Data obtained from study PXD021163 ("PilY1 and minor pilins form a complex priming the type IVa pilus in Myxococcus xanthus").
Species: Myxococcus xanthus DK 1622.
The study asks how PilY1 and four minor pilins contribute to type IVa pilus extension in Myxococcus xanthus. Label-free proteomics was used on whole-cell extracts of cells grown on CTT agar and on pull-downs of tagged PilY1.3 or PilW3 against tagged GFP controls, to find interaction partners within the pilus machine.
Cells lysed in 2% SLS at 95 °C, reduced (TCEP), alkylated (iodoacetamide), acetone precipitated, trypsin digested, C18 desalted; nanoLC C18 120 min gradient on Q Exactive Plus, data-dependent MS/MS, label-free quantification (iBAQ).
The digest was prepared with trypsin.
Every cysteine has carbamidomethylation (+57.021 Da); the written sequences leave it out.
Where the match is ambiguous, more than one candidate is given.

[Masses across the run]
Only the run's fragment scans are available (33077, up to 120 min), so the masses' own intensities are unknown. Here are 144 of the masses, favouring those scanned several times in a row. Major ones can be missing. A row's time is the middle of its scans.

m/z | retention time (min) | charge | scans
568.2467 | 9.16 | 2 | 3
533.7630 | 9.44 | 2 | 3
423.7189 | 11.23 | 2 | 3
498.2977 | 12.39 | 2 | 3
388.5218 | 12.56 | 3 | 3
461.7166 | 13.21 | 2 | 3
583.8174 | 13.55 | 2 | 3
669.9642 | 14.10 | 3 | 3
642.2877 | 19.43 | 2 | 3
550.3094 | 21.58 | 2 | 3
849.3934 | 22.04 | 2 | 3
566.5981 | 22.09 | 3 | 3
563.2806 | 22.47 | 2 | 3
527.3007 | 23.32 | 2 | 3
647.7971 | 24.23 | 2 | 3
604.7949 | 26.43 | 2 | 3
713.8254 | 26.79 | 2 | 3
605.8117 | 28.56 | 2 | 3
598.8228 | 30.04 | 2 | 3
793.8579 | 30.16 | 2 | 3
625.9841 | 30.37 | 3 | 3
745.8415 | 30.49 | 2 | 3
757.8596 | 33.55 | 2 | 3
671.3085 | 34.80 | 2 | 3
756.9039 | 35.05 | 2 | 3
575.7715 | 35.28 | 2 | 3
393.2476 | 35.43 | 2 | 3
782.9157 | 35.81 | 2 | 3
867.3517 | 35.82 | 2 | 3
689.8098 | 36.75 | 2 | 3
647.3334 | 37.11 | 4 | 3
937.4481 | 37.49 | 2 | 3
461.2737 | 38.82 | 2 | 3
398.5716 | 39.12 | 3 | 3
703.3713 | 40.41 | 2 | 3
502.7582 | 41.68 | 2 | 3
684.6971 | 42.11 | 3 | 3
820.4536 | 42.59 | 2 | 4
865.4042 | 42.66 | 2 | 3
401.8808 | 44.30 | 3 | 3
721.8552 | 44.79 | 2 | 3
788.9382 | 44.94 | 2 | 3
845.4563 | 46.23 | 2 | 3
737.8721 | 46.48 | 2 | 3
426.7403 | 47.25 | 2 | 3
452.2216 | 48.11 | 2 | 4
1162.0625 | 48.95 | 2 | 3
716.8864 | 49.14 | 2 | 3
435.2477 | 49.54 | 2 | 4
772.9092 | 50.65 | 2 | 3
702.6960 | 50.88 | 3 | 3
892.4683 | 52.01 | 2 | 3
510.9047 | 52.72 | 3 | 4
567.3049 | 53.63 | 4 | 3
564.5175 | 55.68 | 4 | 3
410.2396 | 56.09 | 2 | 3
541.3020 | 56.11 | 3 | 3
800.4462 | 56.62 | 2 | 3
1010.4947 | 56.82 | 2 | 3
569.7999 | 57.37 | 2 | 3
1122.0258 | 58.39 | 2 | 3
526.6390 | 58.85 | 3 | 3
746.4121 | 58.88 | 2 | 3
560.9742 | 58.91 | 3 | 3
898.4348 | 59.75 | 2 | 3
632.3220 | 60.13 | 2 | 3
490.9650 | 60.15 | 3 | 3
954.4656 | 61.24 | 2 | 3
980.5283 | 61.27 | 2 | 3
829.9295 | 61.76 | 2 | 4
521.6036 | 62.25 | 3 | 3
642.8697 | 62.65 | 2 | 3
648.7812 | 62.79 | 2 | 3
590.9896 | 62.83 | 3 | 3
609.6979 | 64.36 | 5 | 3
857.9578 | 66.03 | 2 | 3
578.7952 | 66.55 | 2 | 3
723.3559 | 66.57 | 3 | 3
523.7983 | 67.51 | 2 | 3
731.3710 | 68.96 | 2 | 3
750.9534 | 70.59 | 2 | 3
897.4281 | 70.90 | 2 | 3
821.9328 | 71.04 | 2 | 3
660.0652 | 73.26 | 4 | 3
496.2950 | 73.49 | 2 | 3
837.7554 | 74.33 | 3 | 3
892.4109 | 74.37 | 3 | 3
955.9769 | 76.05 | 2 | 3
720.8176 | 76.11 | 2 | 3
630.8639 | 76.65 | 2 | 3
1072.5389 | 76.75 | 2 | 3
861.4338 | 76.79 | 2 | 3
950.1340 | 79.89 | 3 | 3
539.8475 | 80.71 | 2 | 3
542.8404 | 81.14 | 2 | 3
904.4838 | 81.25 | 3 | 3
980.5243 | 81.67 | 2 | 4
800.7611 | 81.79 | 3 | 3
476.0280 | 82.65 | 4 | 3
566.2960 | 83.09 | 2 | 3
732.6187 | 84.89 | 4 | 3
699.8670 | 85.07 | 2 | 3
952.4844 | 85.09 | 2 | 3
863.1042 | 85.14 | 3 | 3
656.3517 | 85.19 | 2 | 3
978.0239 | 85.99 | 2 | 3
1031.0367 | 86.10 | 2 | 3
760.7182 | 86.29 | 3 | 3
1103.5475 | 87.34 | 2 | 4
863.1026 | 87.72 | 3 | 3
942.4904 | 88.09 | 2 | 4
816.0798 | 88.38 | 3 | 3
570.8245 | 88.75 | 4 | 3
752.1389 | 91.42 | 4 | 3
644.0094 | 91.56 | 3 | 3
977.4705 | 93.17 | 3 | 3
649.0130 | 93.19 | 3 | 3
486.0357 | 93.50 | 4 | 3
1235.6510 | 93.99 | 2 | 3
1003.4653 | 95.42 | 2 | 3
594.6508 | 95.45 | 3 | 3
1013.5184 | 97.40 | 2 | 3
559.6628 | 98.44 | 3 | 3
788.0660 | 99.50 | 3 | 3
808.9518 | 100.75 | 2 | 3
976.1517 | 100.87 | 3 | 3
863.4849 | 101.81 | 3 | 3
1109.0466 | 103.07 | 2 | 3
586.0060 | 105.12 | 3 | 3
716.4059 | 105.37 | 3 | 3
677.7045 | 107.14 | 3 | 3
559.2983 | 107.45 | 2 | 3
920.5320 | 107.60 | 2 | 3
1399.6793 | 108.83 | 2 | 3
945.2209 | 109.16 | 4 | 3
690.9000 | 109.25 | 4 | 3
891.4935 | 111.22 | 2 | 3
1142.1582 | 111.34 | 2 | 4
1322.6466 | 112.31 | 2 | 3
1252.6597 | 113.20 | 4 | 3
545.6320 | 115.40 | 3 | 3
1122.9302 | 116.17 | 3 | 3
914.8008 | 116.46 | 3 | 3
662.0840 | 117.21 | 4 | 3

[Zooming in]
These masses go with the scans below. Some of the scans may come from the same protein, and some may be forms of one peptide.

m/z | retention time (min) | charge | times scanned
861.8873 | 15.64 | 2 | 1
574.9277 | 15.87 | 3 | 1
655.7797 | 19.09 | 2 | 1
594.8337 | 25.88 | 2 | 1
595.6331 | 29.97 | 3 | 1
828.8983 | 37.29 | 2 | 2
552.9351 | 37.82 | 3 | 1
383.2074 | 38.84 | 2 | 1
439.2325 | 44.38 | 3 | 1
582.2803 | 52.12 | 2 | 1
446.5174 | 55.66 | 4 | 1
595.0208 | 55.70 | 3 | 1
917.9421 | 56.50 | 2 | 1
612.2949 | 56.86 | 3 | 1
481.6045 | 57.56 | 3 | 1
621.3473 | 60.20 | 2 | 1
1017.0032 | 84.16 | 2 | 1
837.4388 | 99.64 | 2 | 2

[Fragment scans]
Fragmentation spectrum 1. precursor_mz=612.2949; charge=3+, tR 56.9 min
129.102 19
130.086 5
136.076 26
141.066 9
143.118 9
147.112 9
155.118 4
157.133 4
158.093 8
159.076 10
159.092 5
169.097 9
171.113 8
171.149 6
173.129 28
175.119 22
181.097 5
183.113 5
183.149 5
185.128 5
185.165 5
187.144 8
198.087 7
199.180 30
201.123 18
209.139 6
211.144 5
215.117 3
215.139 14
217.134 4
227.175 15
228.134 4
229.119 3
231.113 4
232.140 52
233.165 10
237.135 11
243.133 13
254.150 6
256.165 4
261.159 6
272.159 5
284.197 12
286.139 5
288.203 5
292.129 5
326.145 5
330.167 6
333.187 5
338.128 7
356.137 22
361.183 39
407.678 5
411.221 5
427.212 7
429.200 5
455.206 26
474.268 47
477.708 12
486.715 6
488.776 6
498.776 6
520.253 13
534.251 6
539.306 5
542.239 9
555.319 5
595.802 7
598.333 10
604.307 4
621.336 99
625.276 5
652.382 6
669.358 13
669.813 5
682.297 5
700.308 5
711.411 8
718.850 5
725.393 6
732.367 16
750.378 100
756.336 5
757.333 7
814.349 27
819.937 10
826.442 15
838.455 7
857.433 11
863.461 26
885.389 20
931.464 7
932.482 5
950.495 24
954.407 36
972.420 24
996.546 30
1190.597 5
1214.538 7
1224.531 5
Explained peaks:
mz,ion
175.119,y1+
232.140,y2+
361.183,y3+
181.097,y3++
474.268,y4+
621.336,y5+
750.378,y6+
863.461,y7+
950.495,y8+
356.137,b3+
455.206,b4+
542.239,b5+
700.308,b7+
757.333,b8+
814.349,b9+
407.678,b9++
885.389,b10+
972.420,b11+
486.715,b11++
1214.538,b13+
158.093,y1-NH3+
215.117,y2-NH3+
604.307,y5-NH3+
732.367,y6-H2O+
932.482,y8-H2O+
338.128,b3-H2O+
625.276,b6-H2O+
682.297,b7-H2O+
954.407,b11-H2O+
477.708,b11-H2O++
534.251,b12-H2O++
427.212,a4+
141.066,int(TG-H2O)
159.076,int(TG)
173.129,int(SL-CO)
183.113,int(SL-H2O)
201.123,int(SL)
209.139,int(HV-CO)
215.139,int(LE-CO)
233.165,int(FL-CO)
237.135,int(HV)
243.133,int(LE)
254.150,int(ASL-H2O)
261.159,int(FL)
272.159,int(ASL)
330.167,int(SLE)
ID: MSHVSTGGGASLEFLEGR
Est. probability: 0.99
Source protein: Phosphoglycerate kinase (pgk, Q1D8J0)

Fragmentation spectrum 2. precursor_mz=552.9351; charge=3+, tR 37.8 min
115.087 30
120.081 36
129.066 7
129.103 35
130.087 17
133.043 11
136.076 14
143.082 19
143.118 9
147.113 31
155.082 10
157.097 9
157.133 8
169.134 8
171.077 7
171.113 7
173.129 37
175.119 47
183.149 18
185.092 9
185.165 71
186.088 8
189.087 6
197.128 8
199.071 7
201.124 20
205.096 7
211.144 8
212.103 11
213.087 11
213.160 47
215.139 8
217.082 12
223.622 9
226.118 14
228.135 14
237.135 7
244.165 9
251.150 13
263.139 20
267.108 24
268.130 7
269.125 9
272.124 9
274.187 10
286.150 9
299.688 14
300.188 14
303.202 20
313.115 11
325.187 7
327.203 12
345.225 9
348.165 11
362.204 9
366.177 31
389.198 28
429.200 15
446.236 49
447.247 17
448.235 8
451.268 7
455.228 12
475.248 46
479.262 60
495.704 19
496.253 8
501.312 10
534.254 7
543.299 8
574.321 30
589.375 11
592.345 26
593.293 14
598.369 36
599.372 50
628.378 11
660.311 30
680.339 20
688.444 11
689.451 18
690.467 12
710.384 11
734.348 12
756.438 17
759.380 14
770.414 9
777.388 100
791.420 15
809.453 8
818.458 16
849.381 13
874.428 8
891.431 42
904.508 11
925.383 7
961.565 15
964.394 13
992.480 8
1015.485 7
Explained peaks:
mz,ion
147.113,y1+
303.202,y3+
475.248,y5+
574.321,y6+
734.348,y7+
849.381,y8+
964.394,y9+
267.108,b2+
366.177,b3+
479.262,b4+
592.345,b5+
129.103,y1-H2O+
130.087,y1-NH3+
348.165,b3-H2O+
451.268,a4+
133.043,imm(C(cam))
ID: HEVILTDDCVGDGVK
Est. probability: 0.99
Source protein: Phosphoglycerate kinase (pgk, Q1D8J0)

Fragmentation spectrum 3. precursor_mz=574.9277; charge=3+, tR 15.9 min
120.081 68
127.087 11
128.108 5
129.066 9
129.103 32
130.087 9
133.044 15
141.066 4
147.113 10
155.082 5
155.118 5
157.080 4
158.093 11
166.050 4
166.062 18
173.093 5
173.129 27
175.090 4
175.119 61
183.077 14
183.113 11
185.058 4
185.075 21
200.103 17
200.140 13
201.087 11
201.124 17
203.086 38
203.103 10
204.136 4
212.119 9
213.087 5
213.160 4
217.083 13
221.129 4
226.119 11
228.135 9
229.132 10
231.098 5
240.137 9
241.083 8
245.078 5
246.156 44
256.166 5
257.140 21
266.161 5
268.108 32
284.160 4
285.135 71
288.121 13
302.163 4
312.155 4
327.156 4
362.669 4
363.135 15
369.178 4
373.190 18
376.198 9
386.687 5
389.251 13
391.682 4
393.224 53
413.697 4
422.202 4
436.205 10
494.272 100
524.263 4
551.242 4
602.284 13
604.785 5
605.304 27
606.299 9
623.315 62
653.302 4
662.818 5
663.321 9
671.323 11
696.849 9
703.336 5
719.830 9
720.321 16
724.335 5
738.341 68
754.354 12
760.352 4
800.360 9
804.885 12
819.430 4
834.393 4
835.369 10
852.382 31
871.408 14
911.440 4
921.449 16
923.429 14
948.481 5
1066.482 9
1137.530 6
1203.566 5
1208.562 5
Explained peaks:
mz,ion
175.119,y1+
246.156,y2+
393.224,y3+
494.272,y4+
623.315,y5+
738.341,y6+
852.382,y7+
923.429,y8+
719.830,y12++
285.135,b2+
671.323,b5+
800.360,b6+
436.205,b7++
158.093,y1-NH3+
229.132,y2-NH3+
376.198,y3-NH3+
605.304,y5-H2O+
720.321,y6-H2O+
835.369,y7-NH3+
524.263,b4-H2O+
653.302,b5-H2O+
327.156,b5-H2O++
391.682,b6-H2O++
257.140,a2+
173.093,int(EA-CO)
183.077,int(EA-H2O)
201.087,int(EA)
203.103,int(ET-CO)
213.087,int(ET-H2O)
217.083,int(DE-CO)
231.098,int(ET)
245.078,int(DE)
266.161,int(HK)
120.081,imm(F)
ID: FHKEEEANDETFAR
Est. probability: 0.99
Source protein: Phosphoglycerate kinase (pgk, Q1D8J0)

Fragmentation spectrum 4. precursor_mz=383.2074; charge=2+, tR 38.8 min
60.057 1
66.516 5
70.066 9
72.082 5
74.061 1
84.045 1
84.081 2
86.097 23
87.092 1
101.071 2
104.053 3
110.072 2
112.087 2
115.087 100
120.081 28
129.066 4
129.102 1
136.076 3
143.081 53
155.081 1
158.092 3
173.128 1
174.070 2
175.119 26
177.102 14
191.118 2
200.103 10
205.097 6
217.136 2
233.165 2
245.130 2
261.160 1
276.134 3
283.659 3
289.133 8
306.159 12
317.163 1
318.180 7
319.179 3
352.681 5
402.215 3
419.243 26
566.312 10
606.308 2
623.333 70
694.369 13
Explained peaks:
mz,ion
175.119,y1+
306.159,y2+
419.243,y3+
566.312,y4+
283.659,y4++
623.333,y5+
694.369,y6+
143.081,b2+
200.103,b3+
158.092,y1-NH3+
289.133,y2-NH3+
402.215,y3-NH3+
606.308,y5-NH3+
115.087,a2+
101.071,int(AG-CO)
129.066,int(AG)
177.102,int(GF-CO)
205.097,int(GF)
217.136,int(LM-CO)
233.165,int(FL-CO)
245.130,int(LM)
261.160,int(FL)
276.134,int(AGF)
318.180,int(GFL)
86.097,imm(L/I)
104.053,imm(M)
112.087,imm(R-NH3)
120.081,imm(F)
ID: AAGFLMR
Est. probability: 0.99
Source protein: Phosphoglycerate kinase (pgk, Q1D8J0)

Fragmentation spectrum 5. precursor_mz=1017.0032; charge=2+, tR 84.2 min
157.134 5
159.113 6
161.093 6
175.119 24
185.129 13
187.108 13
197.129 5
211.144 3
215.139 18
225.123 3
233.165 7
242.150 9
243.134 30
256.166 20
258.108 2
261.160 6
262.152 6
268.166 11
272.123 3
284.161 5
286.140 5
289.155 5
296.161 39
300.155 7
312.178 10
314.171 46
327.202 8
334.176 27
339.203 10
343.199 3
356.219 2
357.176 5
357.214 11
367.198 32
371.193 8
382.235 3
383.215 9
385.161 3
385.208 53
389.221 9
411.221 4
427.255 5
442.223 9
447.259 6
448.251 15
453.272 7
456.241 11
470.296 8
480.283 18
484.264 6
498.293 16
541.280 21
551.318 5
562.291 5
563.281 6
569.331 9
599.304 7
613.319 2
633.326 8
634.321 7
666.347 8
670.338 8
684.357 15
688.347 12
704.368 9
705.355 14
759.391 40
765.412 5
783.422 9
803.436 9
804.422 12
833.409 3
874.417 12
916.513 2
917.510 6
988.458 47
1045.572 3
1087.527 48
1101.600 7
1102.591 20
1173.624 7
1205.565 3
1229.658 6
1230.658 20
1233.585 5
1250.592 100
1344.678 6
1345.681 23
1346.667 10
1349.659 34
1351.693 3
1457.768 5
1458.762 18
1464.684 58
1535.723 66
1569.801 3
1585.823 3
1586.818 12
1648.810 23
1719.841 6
Explained peaks:
mz,ion
175.119,y1+
312.178,y2+
383.215,y3+
484.264,y4+
541.280,y5+
688.347,y6+
759.391,y7+
874.417,y8+
988.458,y9+
1087.527,y10+
1250.592,y11+
1349.659,y12+
1464.684,y13+
1535.723,y14+
1648.810,y15+
1719.841,y16+
243.134,b2+
314.171,b3+
385.208,b4+
498.293,b5+
569.331,b6+
684.357,b7+
783.422,b8+
670.338,y6-H2O+
225.123,b2-H2O+
296.161,b3-H2O+
367.198,b4-H2O+
480.283,b5-H2O+
551.318,b6-H2O+
666.347,b7-H2O+
765.412,b8-H2O+
215.139,a2+
357.214,a4+
470.296,a5+
157.134,int(LA-CO)
185.129,int(LA)
256.166,int(LAA)
286.140,int(ADV)
300.155,int(LAD)
327.202,int(AALA)
371.193,int(ALAD)
ID: ELAALADVYVNDAFGTAHR
Est. probability: 0.90
Source protein: Phosphoglycerate kinase (pgk, Q1D8J0)

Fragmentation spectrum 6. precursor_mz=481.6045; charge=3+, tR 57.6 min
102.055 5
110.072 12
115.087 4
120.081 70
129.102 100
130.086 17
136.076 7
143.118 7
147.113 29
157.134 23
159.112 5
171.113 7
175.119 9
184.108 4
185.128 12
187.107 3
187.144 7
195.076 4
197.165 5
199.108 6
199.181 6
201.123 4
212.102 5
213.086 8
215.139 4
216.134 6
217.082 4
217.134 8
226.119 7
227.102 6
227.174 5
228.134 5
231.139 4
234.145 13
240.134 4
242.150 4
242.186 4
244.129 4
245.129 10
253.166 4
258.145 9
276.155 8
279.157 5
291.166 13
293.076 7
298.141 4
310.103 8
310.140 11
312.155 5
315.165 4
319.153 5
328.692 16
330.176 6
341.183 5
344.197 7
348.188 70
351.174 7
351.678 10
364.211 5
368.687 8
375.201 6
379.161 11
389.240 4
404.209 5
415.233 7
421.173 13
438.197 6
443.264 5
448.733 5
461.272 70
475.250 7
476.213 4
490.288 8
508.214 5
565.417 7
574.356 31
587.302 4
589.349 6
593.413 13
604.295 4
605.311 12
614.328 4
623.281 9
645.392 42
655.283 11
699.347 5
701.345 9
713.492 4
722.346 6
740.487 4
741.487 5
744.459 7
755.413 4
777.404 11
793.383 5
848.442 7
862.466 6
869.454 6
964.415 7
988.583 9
Explained peaks:
mz,ion
147.113,y1+
234.145,y2+
291.166,y3+
348.188,y4+
461.272,y5+
231.139,y5++
574.356,y6+
645.392,y7+
744.459,y8+
988.583,y10+
212.102,b2+
699.347,b6+
869.454,b8+
129.102,y1-H2O+
130.086,y1-NH3+
216.134,y2-H2O+
330.176,y4-H2O+
443.264,y5-H2O+
195.076,b2-NH3+
310.103,b3-NH3+
438.197,b4-NH3+
184.108,a2+
143.118,int(VA-CO)
157.134,int(AI-CO)
171.113,int(VA)
185.128,int(AI)
199.181,int(IL-CO)
213.086,int(PD)
217.134,int(PF-CO)
227.174,int(IL)
228.134,int(LGG)
244.129,int(DK)
245.129,int(PF)
315.165,int(LGGS)
341.183,int(PDK)
344.197,int(PFV)
415.233,int(PFVA)
120.081,imm(F)
ID: NPDKPFVAILGGSK
Est. probability: 0.99
Source protein: Phosphoglycerate kinase (pgk, Q1D8J0)
Another precursor seems to contribute: LRPLLFPEAGAEK (3+), giving y2+ 276.155, y5+ 475.250, b5+ 593.413, y6+ 604.295, y7+ 701.345

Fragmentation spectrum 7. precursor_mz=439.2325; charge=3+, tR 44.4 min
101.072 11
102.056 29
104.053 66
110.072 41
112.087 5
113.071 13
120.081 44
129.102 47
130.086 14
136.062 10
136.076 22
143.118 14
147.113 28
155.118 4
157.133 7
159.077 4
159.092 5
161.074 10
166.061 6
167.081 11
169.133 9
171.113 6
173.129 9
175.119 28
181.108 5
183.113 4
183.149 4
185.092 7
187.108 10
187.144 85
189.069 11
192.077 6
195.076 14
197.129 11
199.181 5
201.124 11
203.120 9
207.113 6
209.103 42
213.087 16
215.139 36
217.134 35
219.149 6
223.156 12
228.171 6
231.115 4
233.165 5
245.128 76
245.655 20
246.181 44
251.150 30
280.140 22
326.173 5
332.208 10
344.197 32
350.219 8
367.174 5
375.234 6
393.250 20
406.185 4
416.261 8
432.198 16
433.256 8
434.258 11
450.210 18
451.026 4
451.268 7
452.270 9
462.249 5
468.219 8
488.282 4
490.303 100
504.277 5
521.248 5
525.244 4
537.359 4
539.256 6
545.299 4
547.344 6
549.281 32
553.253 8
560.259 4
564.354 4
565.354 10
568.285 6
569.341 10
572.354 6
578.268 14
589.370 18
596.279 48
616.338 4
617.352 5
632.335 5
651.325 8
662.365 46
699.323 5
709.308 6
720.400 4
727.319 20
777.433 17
Explained peaks:
mz,ion
147.113,y1+
246.181,y2+
393.250,y3+
197.129,y3++
490.303,y4+
245.655,y4++
589.370,y5+
777.433,y7+
209.103,b2+
280.140,b3+
367.174,b4+
468.219,b5+
539.256,b6+
596.279,b7+
727.319,b8+
129.102,y1-H2O+
130.086,y1-NH3+
228.171,y2-H2O+
450.210,b5-H2O+
521.248,b6-H2O+
578.268,b7-H2O+
709.308,b8-H2O+
181.108,a2+
568.285,a7+
699.323,a8+
159.077,int(AS)
161.074,int(GM-CO)
189.069,int(GM)
203.120,int(MV-CO)
217.134,int(PF-CO)
231.115,int(MV)
245.128,int(PF)
344.197,int(VPF)
104.053,imm(M)
110.072,imm(H)
120.081,imm(F)
ID: AHASTAGMVPFVK
Est. probability: 0.99
Source protein: Phosphoglycerate kinase (pgk, Q1D8J0)

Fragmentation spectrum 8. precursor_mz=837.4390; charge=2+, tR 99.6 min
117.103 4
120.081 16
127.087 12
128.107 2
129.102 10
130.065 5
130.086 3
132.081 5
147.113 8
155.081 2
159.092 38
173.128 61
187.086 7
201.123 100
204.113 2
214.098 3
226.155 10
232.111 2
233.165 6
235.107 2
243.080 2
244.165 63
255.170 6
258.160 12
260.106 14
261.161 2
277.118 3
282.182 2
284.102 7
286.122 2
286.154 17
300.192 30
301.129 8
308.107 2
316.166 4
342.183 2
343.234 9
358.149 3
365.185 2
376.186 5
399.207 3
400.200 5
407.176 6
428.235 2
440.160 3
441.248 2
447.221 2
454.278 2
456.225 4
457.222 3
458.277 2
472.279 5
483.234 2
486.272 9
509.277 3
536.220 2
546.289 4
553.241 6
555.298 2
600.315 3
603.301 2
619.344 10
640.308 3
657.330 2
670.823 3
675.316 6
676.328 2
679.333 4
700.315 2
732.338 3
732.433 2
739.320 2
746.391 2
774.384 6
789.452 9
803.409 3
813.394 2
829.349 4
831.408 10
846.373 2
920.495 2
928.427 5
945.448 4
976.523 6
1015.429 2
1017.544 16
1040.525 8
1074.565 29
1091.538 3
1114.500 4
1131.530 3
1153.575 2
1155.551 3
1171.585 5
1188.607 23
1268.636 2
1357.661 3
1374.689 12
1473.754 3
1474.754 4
Explained peaks:
mz,ion
147.113,y1+
244.165,y2+
343.234,y3+
472.279,y4+
619.344,y5+
732.433,y6+
789.452,y7+
920.495,y8+
1017.544,y9+
509.277,y9++
1074.565,y10+
1188.607,y11+
1374.689,y12+
1473.754,y13+
201.123,b2+
300.192,b3+
486.272,b4+
600.315,b5+
657.330,b6+
129.102,y1-H2O+
130.086,y1-NH3+
226.155,y2-H2O+
1171.585,y11-NH3+
1357.661,y12-NH3+
679.333,y12-NH3++
282.182,b3-H2O+
640.308,b6-NH3+
173.128,a2+
458.277,a4+
127.087,int(GP-CO)
155.081,int(GP)
233.165,int(LF-CO)
258.160,int(VW-CO)
261.161,int(LF)
277.118,int(FE)
286.122,int(GPM)
286.154,int(VW)
301.129,int(WN)
358.149,int(WNG)
376.186,int(FEV)
399.207,int(PMGL)
400.200,int(VWN)
447.221,int(GLFE)
457.222,int(VWNG)
675.316,int(PMGLFE)
120.081,imm(F)
159.092,imm(W)
1474.754,y13+ 13C
ID: TVVWNGPMGLFEVPK
Est. probability: 0.99
Source protein: Phosphoglycerate kinase (pgk, Q1D8J0)

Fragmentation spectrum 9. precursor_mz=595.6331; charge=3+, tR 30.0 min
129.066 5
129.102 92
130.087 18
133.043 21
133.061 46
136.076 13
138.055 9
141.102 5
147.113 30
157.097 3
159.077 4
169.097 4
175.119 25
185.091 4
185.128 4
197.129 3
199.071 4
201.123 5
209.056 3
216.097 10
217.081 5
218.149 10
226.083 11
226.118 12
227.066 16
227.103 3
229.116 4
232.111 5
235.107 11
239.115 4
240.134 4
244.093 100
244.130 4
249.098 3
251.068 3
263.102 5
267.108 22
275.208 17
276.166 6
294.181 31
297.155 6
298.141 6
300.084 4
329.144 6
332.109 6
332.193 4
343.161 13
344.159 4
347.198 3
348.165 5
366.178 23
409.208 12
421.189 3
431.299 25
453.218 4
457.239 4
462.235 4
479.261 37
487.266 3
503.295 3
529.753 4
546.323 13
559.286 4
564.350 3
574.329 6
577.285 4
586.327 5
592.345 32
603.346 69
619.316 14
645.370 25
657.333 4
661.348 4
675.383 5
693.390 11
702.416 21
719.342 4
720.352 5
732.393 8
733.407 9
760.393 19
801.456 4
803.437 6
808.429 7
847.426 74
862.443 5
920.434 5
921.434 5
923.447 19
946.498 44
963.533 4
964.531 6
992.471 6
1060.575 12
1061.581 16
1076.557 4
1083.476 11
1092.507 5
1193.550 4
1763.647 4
Against scan 2, the neutral mass is about 128.09 Da heavier. Shared peaks include scan 2's b2+, b3+, b4+, b5+ and y1+. Moved by the same mass: scan 2's y3+ to 431.299 (y4+ here), y5+ to 603.346 (y6+ here), y6+ to 702.416 (y7+ here), y7+ to 862.443 (y8+ here), y9+ to 1092.507 (y10+ here).
Explained peaks:
mz,ion
147.113,y1+
275.208,y2+
431.299,y4+
546.323,y5+
603.346,y6+
702.416,y7+
862.443,y8+
1092.507,y10+
1193.550,y11+
267.108,b2+
366.178,b3+
479.261,b4+
240.134,b4++
592.345,b5+
693.390,b6+
347.198,b6++
808.429,b7+
923.447,b8+
1083.476,b9+
129.102,y1-H2O+
130.087,y1-NH3+
586.327,y6-NH3+
249.098,b2-H2O+
348.165,b3-H2O+
574.329,b5-H2O+
675.383,b6-H2O+
453.218,b8-H2O++
239.115,a2+
564.350,a5+
329.144,int(VGDG)
332.109,int(TDD)
133.043,imm(C(cam))
ID: HEVILTDDCVGDGVKK
Est. probability: 0.99
Source protein: Phosphoglycerate kinase (pgk, Q1D8J0)
Another precursor seems to contribute: KDFATSIDKNTVHGSDSLENAK (4+), giving y2+ 218.149, b2+ 244.130, y3+ 332.193, b4+ 462.235, y6+ 661.348, y9+ 920.434

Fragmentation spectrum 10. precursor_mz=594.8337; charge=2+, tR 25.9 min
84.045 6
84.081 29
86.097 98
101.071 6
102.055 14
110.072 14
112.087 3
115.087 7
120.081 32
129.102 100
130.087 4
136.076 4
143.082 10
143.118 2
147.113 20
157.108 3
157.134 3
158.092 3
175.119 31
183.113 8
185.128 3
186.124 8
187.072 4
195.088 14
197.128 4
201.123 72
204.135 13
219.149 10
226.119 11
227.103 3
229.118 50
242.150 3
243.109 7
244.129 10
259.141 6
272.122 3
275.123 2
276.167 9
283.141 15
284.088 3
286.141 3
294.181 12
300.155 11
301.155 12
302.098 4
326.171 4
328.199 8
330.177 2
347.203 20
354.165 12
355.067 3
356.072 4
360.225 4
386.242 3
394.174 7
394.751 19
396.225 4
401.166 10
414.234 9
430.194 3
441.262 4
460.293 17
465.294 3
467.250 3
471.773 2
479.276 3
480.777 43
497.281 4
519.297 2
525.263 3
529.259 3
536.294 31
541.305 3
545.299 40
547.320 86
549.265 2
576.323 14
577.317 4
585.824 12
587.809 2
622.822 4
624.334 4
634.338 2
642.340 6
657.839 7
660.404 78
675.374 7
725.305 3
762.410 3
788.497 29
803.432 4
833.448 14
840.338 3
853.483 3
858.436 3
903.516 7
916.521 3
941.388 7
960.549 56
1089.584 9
Explained peaks:
mz,ion
175.119,y1+
276.167,y2+
347.203,y3+
460.293,y4+
547.320,y5+
660.404,y6+
788.497,y7+
394.751,y7++
903.516,y8+
960.549,y9+
480.777,y9++
1089.584,y10+
545.299,y10++
229.118,b2+
286.141,b3+
401.166,b4+
529.259,b5+
642.340,b6+
157.108,y1-H2O+
158.092,y1-NH3+
259.141,y2-NH3+
330.177,y3-NH3+
386.242,y7-NH3++
471.773,y9-H2O++
536.294,y10-H2O++
624.334,b6-H2O+
201.123,a2+
585.824,precursor-H2O++
157.134,int(LA-CO)
185.128,int(LA)
187.072,int(EG)
244.129,int(DK)
284.088,int(EGD-H2O)
302.098,int(EGD)
414.234,int(GDKL)
430.194,int(EGDK)
84.045,imm(E-H2O)
84.081,imm(K-NH3)
86.097,imm(L/I)
102.055,imm(E)
112.087,imm(R-NH3)
ID: VEGDKLSLATR
Est. probability: 0.99
Source protein: Phosphoglycerate kinase (pgk, Q1D8J0)

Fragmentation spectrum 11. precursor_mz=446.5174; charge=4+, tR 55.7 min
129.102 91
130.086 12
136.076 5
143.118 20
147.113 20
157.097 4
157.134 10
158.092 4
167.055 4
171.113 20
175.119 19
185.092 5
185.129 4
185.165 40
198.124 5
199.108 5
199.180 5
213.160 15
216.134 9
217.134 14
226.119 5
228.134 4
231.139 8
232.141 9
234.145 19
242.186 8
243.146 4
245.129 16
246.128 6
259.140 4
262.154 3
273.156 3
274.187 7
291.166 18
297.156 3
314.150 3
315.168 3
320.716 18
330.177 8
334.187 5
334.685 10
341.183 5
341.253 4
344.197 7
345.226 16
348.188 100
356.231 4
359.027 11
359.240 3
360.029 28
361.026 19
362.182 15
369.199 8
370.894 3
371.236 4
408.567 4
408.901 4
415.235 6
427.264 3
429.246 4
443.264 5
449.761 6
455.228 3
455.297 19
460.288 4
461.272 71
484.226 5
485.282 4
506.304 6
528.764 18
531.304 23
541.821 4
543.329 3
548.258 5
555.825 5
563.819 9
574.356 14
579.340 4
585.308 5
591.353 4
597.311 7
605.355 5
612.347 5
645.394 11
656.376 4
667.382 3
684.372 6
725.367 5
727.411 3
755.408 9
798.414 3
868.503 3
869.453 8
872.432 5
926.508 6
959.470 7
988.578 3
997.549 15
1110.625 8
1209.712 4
Against scan 6, this peptide measures about 340.25 Da heavier. Shared peaks include that scan's y2+, y3+, y4+, y5+, y5++, y6+, y7+ and y10+.
Explained peaks:
mz,ion
147.113,y1+
234.145,y2+
291.166,y3+
348.188,y4+
461.272,y5+
231.139,y5++
574.356,y6+
645.394,y7+
988.578,y10+
213.160,b2+
341.253,b3+
455.297,b4+
667.382,b6+
605.355,b11++
129.102,y1-H2O+
130.086,y1-NH3+
216.134,y2-H2O+
273.156,y3-H2O+
330.177,y4-H2O+
443.264,y5-H2O+
185.165,a2+
228.134,int(LGG)
315.168,int(LGGS)
341.183,int(PDK)
344.197,int(PFV)
356.231,int(LKN)
415.235,int(PFVA)
455.228,int(KNPD)
684.372,int(PDKPFV)
ID: VLKNPDKPFVAILGGSK
Est. probability: 0.99
Source protein: Phosphoglycerate kinase (pgk, Q1D8J0)

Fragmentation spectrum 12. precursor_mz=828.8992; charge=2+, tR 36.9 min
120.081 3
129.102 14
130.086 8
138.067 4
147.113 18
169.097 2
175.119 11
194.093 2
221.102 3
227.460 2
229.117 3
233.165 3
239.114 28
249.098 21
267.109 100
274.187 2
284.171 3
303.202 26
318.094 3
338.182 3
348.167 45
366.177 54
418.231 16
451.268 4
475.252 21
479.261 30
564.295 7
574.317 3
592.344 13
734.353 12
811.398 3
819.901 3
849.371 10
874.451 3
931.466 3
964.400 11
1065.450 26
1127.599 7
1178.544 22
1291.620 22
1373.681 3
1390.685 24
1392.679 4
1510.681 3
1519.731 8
Same neutral mass as scan 2, in a different charge state. The peaks in common include scan 2's b5+, y1+, y3+, y5+, y6+, y7+, y8+ and y9+.
Explained peaks:
mz,ion
147.113,y1+
303.202,y3+
418.231,y4+
475.252,y5+
574.317,y6+
734.353,y7+
849.371,y8+
964.400,y9+
1065.450,y10+
1178.544,y11+
1291.620,y12+
1390.685,y13+
1519.731,y14+
267.109,b2+
366.177,b3+
479.261,b4+
592.344,b5+
1510.681,b14+
129.102,y1-H2O+
130.086,y1-NH3+
249.098,b2-H2O+
348.167,b3-H2O+
239.114,a2+
338.182,a3+
451.268,a4+
819.901,precursor-H2O++
229.117,int(EV)
ID: HEVILTDDCVGDGVK
Est. probability: 0.99
Source protein: Phosphoglycerate kinase (pgk, Q1D8J0)

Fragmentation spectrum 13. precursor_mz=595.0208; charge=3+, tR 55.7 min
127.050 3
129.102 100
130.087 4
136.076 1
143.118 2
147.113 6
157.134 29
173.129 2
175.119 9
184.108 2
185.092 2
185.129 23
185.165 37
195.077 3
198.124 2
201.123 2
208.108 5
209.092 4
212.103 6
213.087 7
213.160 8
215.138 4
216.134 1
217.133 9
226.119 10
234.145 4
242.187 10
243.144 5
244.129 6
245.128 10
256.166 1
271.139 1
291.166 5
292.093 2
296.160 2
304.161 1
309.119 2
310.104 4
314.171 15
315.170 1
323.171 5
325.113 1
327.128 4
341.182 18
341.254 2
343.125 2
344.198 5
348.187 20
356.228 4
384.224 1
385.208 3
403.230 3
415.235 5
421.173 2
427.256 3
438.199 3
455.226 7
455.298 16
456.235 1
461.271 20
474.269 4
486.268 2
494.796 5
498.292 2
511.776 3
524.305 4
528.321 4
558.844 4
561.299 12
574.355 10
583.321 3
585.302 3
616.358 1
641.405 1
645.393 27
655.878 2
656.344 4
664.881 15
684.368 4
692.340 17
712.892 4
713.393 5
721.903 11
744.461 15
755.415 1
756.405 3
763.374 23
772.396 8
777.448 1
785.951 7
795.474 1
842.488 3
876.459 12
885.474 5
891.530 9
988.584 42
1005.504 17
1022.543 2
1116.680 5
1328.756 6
The same neutral mass as scan 11, in a different charge state and at about the same time. Recurring here: scan 11's y1+, y2+, y3+, y4+, y5+, y6+, y7+ and y10+.
Explained peaks:
mz,ion
147.113,y1+
234.145,y2+
291.166,y3+
348.187,y4+
461.271,y5+
574.355,y6+
645.393,y7+
744.461,y8+
891.530,y9+
988.584,y10+
494.796,y10++
1116.680,y11+
558.844,y11++
616.358,y12++
1328.756,y13+
664.881,y13++
721.903,y14++
785.951,y15++
524.305,y15+++
842.488,y16++
213.160,b2+
341.254,b3+
455.298,b4+
795.474,b7+
129.102,y1-H2O+
130.087,y1-NH3+
216.134,y2-H2O+
655.878,y13-H2O++
712.892,y14-H2O++
713.393,y14-NH3++
185.165,a2+
327.128,int(NPD)
341.182,int(PDK)
344.198,int(PFV)
356.228,int(LKN)
415.235,int(PFVA)
455.226,int(KNPD)
528.321,int(PFVAI)
585.302,int(PDKPF)
641.405,int(PFVAIL)
684.368,int(PDKPFV)
ID: VLKNPDKPFVAILGGSK
Est. probability: 0.99
Source protein: Phosphoglycerate kinase (pgk, Q1D8J0)
Another precursor seems to contribute: GDTSIAAFHLGTQPVDR (3+), giving y1+ 175.119, y4+ 486.268, y7+ 772.396, y8+ 885.474, y9+ 1022.543

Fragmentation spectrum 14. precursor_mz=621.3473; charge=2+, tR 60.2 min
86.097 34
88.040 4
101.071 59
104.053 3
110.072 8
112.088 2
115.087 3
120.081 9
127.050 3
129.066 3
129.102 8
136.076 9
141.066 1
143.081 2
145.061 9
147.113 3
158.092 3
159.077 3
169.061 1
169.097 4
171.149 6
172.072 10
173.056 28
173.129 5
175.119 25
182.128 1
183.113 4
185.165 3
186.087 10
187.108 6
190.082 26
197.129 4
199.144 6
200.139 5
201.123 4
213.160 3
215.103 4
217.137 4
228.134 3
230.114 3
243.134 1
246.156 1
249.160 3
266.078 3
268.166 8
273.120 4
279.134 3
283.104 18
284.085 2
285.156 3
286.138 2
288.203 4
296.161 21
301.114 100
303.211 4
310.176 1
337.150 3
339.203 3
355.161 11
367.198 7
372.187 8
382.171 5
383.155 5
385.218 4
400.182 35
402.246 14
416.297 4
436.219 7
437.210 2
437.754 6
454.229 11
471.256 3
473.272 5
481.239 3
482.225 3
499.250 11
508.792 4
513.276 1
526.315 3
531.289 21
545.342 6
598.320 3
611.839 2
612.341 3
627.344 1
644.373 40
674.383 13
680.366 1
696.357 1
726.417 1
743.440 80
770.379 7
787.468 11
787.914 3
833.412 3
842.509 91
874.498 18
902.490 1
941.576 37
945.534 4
Explained peaks:
mz,ion
175.119,y1+
288.203,y2+
402.246,y3+
531.289,y4+
644.373,y5+
743.440,y6+
842.509,y7+
941.576,y8+
173.056,b2+
301.114,b3+
400.182,b4+
499.250,b5+
598.320,b6+
158.092,y1-NH3+
385.218,y3-NH3+
513.276,y4-H2O+
627.344,y5-NH3+
726.417,y6-NH3+
526.315,y9-H2O++
283.104,b3-H2O+
284.085,b3-NH3+
382.171,b4-H2O+
383.155,b4-NH3+
481.239,b5-H2O+
482.225,b5-NH3+
88.040,a1+
145.061,a2+
273.120,a3+
372.187,a4+
471.256,a5+
612.341,precursor-H2O++
171.149,int(VV-CO)
185.165,int(VL-CO)
186.087,int(GQ)
199.144,int(VV)
200.139,int(QV-CO)
213.160,int(VL)
228.134,int(QV)
243.134,int(LE)
285.156,int(GQV)
86.097,imm(L/I)
101.071,imm(Q)
112.088,imm(R-NH3)
ID: DGQVVVLENLR
Est. probability: 0.99
Source protein: Phosphoglycerate kinase (pgk, Q1D8J0)

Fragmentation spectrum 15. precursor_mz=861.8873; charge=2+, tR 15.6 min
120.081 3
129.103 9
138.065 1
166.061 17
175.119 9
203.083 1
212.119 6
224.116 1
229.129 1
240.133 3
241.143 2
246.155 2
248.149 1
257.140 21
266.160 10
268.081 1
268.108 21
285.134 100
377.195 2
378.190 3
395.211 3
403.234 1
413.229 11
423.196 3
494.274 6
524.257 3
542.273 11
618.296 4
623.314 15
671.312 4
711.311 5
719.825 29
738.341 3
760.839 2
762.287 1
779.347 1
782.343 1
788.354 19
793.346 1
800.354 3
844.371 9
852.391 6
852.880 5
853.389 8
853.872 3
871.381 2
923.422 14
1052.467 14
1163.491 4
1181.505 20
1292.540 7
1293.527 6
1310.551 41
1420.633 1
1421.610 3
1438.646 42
Same neutral mass as scan 3, at another charge and at about the same time. The peaks in common include scan 3's y1+, y2+, y4+, y5+, y6+, y7+, y8+ and y12++.
Explained peaks:
mz,ion
175.119,y1+
246.155,y2+
494.274,y4+
623.314,y5+
738.341,y6+
852.391,y7+
923.422,y8+
1052.467,y9+
1181.505,y10+
1310.551,y11+
1438.646,y12+
719.825,y12++
788.354,y13++
285.134,b2+
413.229,b3+
542.273,b4+
671.312,b5+
800.354,b6+
229.129,y2-NH3+
1163.491,y10-H2O+
1292.540,y11-H2O+
1293.527,y11-NH3+
1420.633,y12-H2O+
1421.610,y12-NH3+
711.311,y12-NH3++
779.347,y13-H2O++
524.257,b4-H2O+
782.343,b6-H2O+
257.140,a2+
852.880,precursor-H2O++
266.160,int(HK)
120.081,imm(F)
853.389,precursor-H2O++ 13C
ID: FHKEEEANDETFAR
Est. probability: 0.99
Source protein: Phosphoglycerate kinase (pgk, Q1D8J0)

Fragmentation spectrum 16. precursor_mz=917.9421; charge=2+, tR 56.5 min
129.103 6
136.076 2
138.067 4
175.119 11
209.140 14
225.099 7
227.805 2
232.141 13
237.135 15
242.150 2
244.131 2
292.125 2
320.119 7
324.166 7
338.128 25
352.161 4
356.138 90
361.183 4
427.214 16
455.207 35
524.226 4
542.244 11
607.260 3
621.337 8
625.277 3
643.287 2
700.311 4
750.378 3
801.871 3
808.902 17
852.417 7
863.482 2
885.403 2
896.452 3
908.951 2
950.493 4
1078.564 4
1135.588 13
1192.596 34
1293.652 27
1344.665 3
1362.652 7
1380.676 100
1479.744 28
Same neutral mass as scan 1, at another charge and at about the same time. Recurring here: scan 1's b5+, b7+, y1+, y2+, y3+, y5+, y6+ and y8+.
Explained peaks:
mz,ion
175.119,y1+
232.141,y2+
361.183,y3+
621.337,y5+
750.378,y6+
950.493,y8+
1078.564,y10+
1135.588,y11+
1192.596,y12+
1293.652,y13+
1380.676,y14+
1479.744,y15+
808.902,y16++
852.417,y17++
356.138,b3+
455.207,b4+
542.244,b5+
643.287,b6+
700.311,b7+
1362.652,y14-H2O+
338.128,b3-H2O+
524.226,b5-H2O+
625.277,b6-H2O+
427.214,a4+
209.140,int(HV-CO)
225.099,int(SH)
237.135,int(HV)
324.166,int(SHV)
ID: MSHVSTGGGASLEFLEGR
Est. probability: 0.99
Source protein: Phosphoglycerate kinase (pgk, Q1D8J0)

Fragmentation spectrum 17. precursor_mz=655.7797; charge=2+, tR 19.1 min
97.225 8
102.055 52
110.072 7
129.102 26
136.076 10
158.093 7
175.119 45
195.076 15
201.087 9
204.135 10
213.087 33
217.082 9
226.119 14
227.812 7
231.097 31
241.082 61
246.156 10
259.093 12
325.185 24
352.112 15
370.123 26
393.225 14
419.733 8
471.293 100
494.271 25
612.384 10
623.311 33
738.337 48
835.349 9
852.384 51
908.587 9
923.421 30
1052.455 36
Compared with scan 15, this peptide measures about 412.22 Da lighter. Recurring here: scan 15's y1+, y2+, y4+, y5+, y6+, y7+, y8+ and y9+. Shifted by that mass: that scan's b5+ to 259.093 (b2+ here).
Explained peaks:
mz,ion
175.119,y1+
246.156,y2+
393.225,y3+
494.271,y4+
623.311,y5+
738.337,y6+
852.384,y7+
923.421,y8+
1052.455,y9+
259.093,b2+
158.093,y1-NH3+
835.349,y7-NH3+
241.082,b2-H2O+
370.123,b3-H2O+
102.055,a1+
231.097,a2+
201.087,int(EA)
ID: EEEANDETFAR
Est. probability: 0.99
Source protein: Phosphoglycerate kinase (pgk, Q1D8J0)

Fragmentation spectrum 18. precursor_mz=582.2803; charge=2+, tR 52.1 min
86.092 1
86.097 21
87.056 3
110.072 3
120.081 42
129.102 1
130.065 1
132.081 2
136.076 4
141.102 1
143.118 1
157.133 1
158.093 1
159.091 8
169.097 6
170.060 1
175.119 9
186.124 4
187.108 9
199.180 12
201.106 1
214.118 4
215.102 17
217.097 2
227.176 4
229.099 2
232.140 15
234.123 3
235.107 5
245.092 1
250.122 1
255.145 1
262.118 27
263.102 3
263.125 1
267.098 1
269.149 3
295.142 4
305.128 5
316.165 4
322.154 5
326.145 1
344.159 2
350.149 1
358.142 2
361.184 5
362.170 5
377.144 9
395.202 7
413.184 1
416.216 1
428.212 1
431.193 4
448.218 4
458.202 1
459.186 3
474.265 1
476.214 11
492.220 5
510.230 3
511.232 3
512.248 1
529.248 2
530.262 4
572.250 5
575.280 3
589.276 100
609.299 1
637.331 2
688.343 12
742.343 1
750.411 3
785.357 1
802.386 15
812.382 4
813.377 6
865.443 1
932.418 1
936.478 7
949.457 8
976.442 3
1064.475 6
Explained peaks:
mz,ion
175.119,y1+
232.140,y2+
361.184,y3+
492.220,y4+
589.276,y5+
295.142,y5++
688.343,y6+
802.386,y7+
949.457,y8+
1064.475,y9+
215.102,b2+
362.170,b3+
476.214,b4+
575.280,b5+
932.418,b8+
158.093,y1-NH3+
572.250,y5-NH3+
344.159,b3-H2O+
458.202,b4-H2O+
459.186,b4-NH3+
785.357,b7-H2O+
187.108,a2+
448.218,a4+
186.124,int(NV-CO)
201.106,int(PM-CO)
214.118,int(NV)
229.099,int(PM)
234.123,int(FN-CO)
235.107,int(DF-CO)
262.118,int(FN)
263.102,int(DF)
358.142,int(PME)
377.144,int(DFN)
87.056,imm(N)
120.081,imm(F)
ID: VDFNVPMEGR
Est. probability: 0.99
Source protein: Phosphoglycerate kinase (pgk, Q1D8J0)

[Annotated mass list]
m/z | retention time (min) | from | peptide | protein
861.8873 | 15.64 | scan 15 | FHKEEEANDETFAR | pgk
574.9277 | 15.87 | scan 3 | FHKEEEANDETFAR | pgk
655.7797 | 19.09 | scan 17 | EEEANDETFAR | pgk
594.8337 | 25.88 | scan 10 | VEGDKLSLATR | pgk
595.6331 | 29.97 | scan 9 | HEVILTDDCVGDGVKK | pgk
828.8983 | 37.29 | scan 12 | HEVILTDDCVGDGVK | pgk
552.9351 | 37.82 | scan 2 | HEVILTDDCVGDGVK | pgk
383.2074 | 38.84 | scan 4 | AAGFLMR | pgk
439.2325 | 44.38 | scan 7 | AHASTAGMVPFVK | pgk
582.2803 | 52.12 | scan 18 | VDFNVPMEGR | pgk
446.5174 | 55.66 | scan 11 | VLKNPDKPFVAILGGSK | pgk
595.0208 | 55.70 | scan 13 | VLKNPDKPFVAILGGSK | pgk
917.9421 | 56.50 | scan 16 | MSHVSTGGGASLEFLEGR | pgk
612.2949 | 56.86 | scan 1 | MSHVSTGGGASLEFLEGR | pgk
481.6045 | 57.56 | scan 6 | NPDKPFVAILGGSK | pgk
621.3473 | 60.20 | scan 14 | DGQVVVLENLR | pgk
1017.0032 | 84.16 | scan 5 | ELAALADVYVNDAFGTAHR | pgk
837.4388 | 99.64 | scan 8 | TVVWNGPMGLFEVPK | pgk

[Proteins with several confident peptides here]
- Scans 1, 2, 3, 4, 5, 6, 7, 8, 9, 10, 11, 12, 13, 14, 15, 16, 17 and 18: 14 peptides of Phosphoglycerate kinase (pgk, Q1D8J0). These scans cover residues 19-28, 86-101, 108-164, 167-173, 182-198, 239-249, 313-327 and 367-384 of its 395 residues.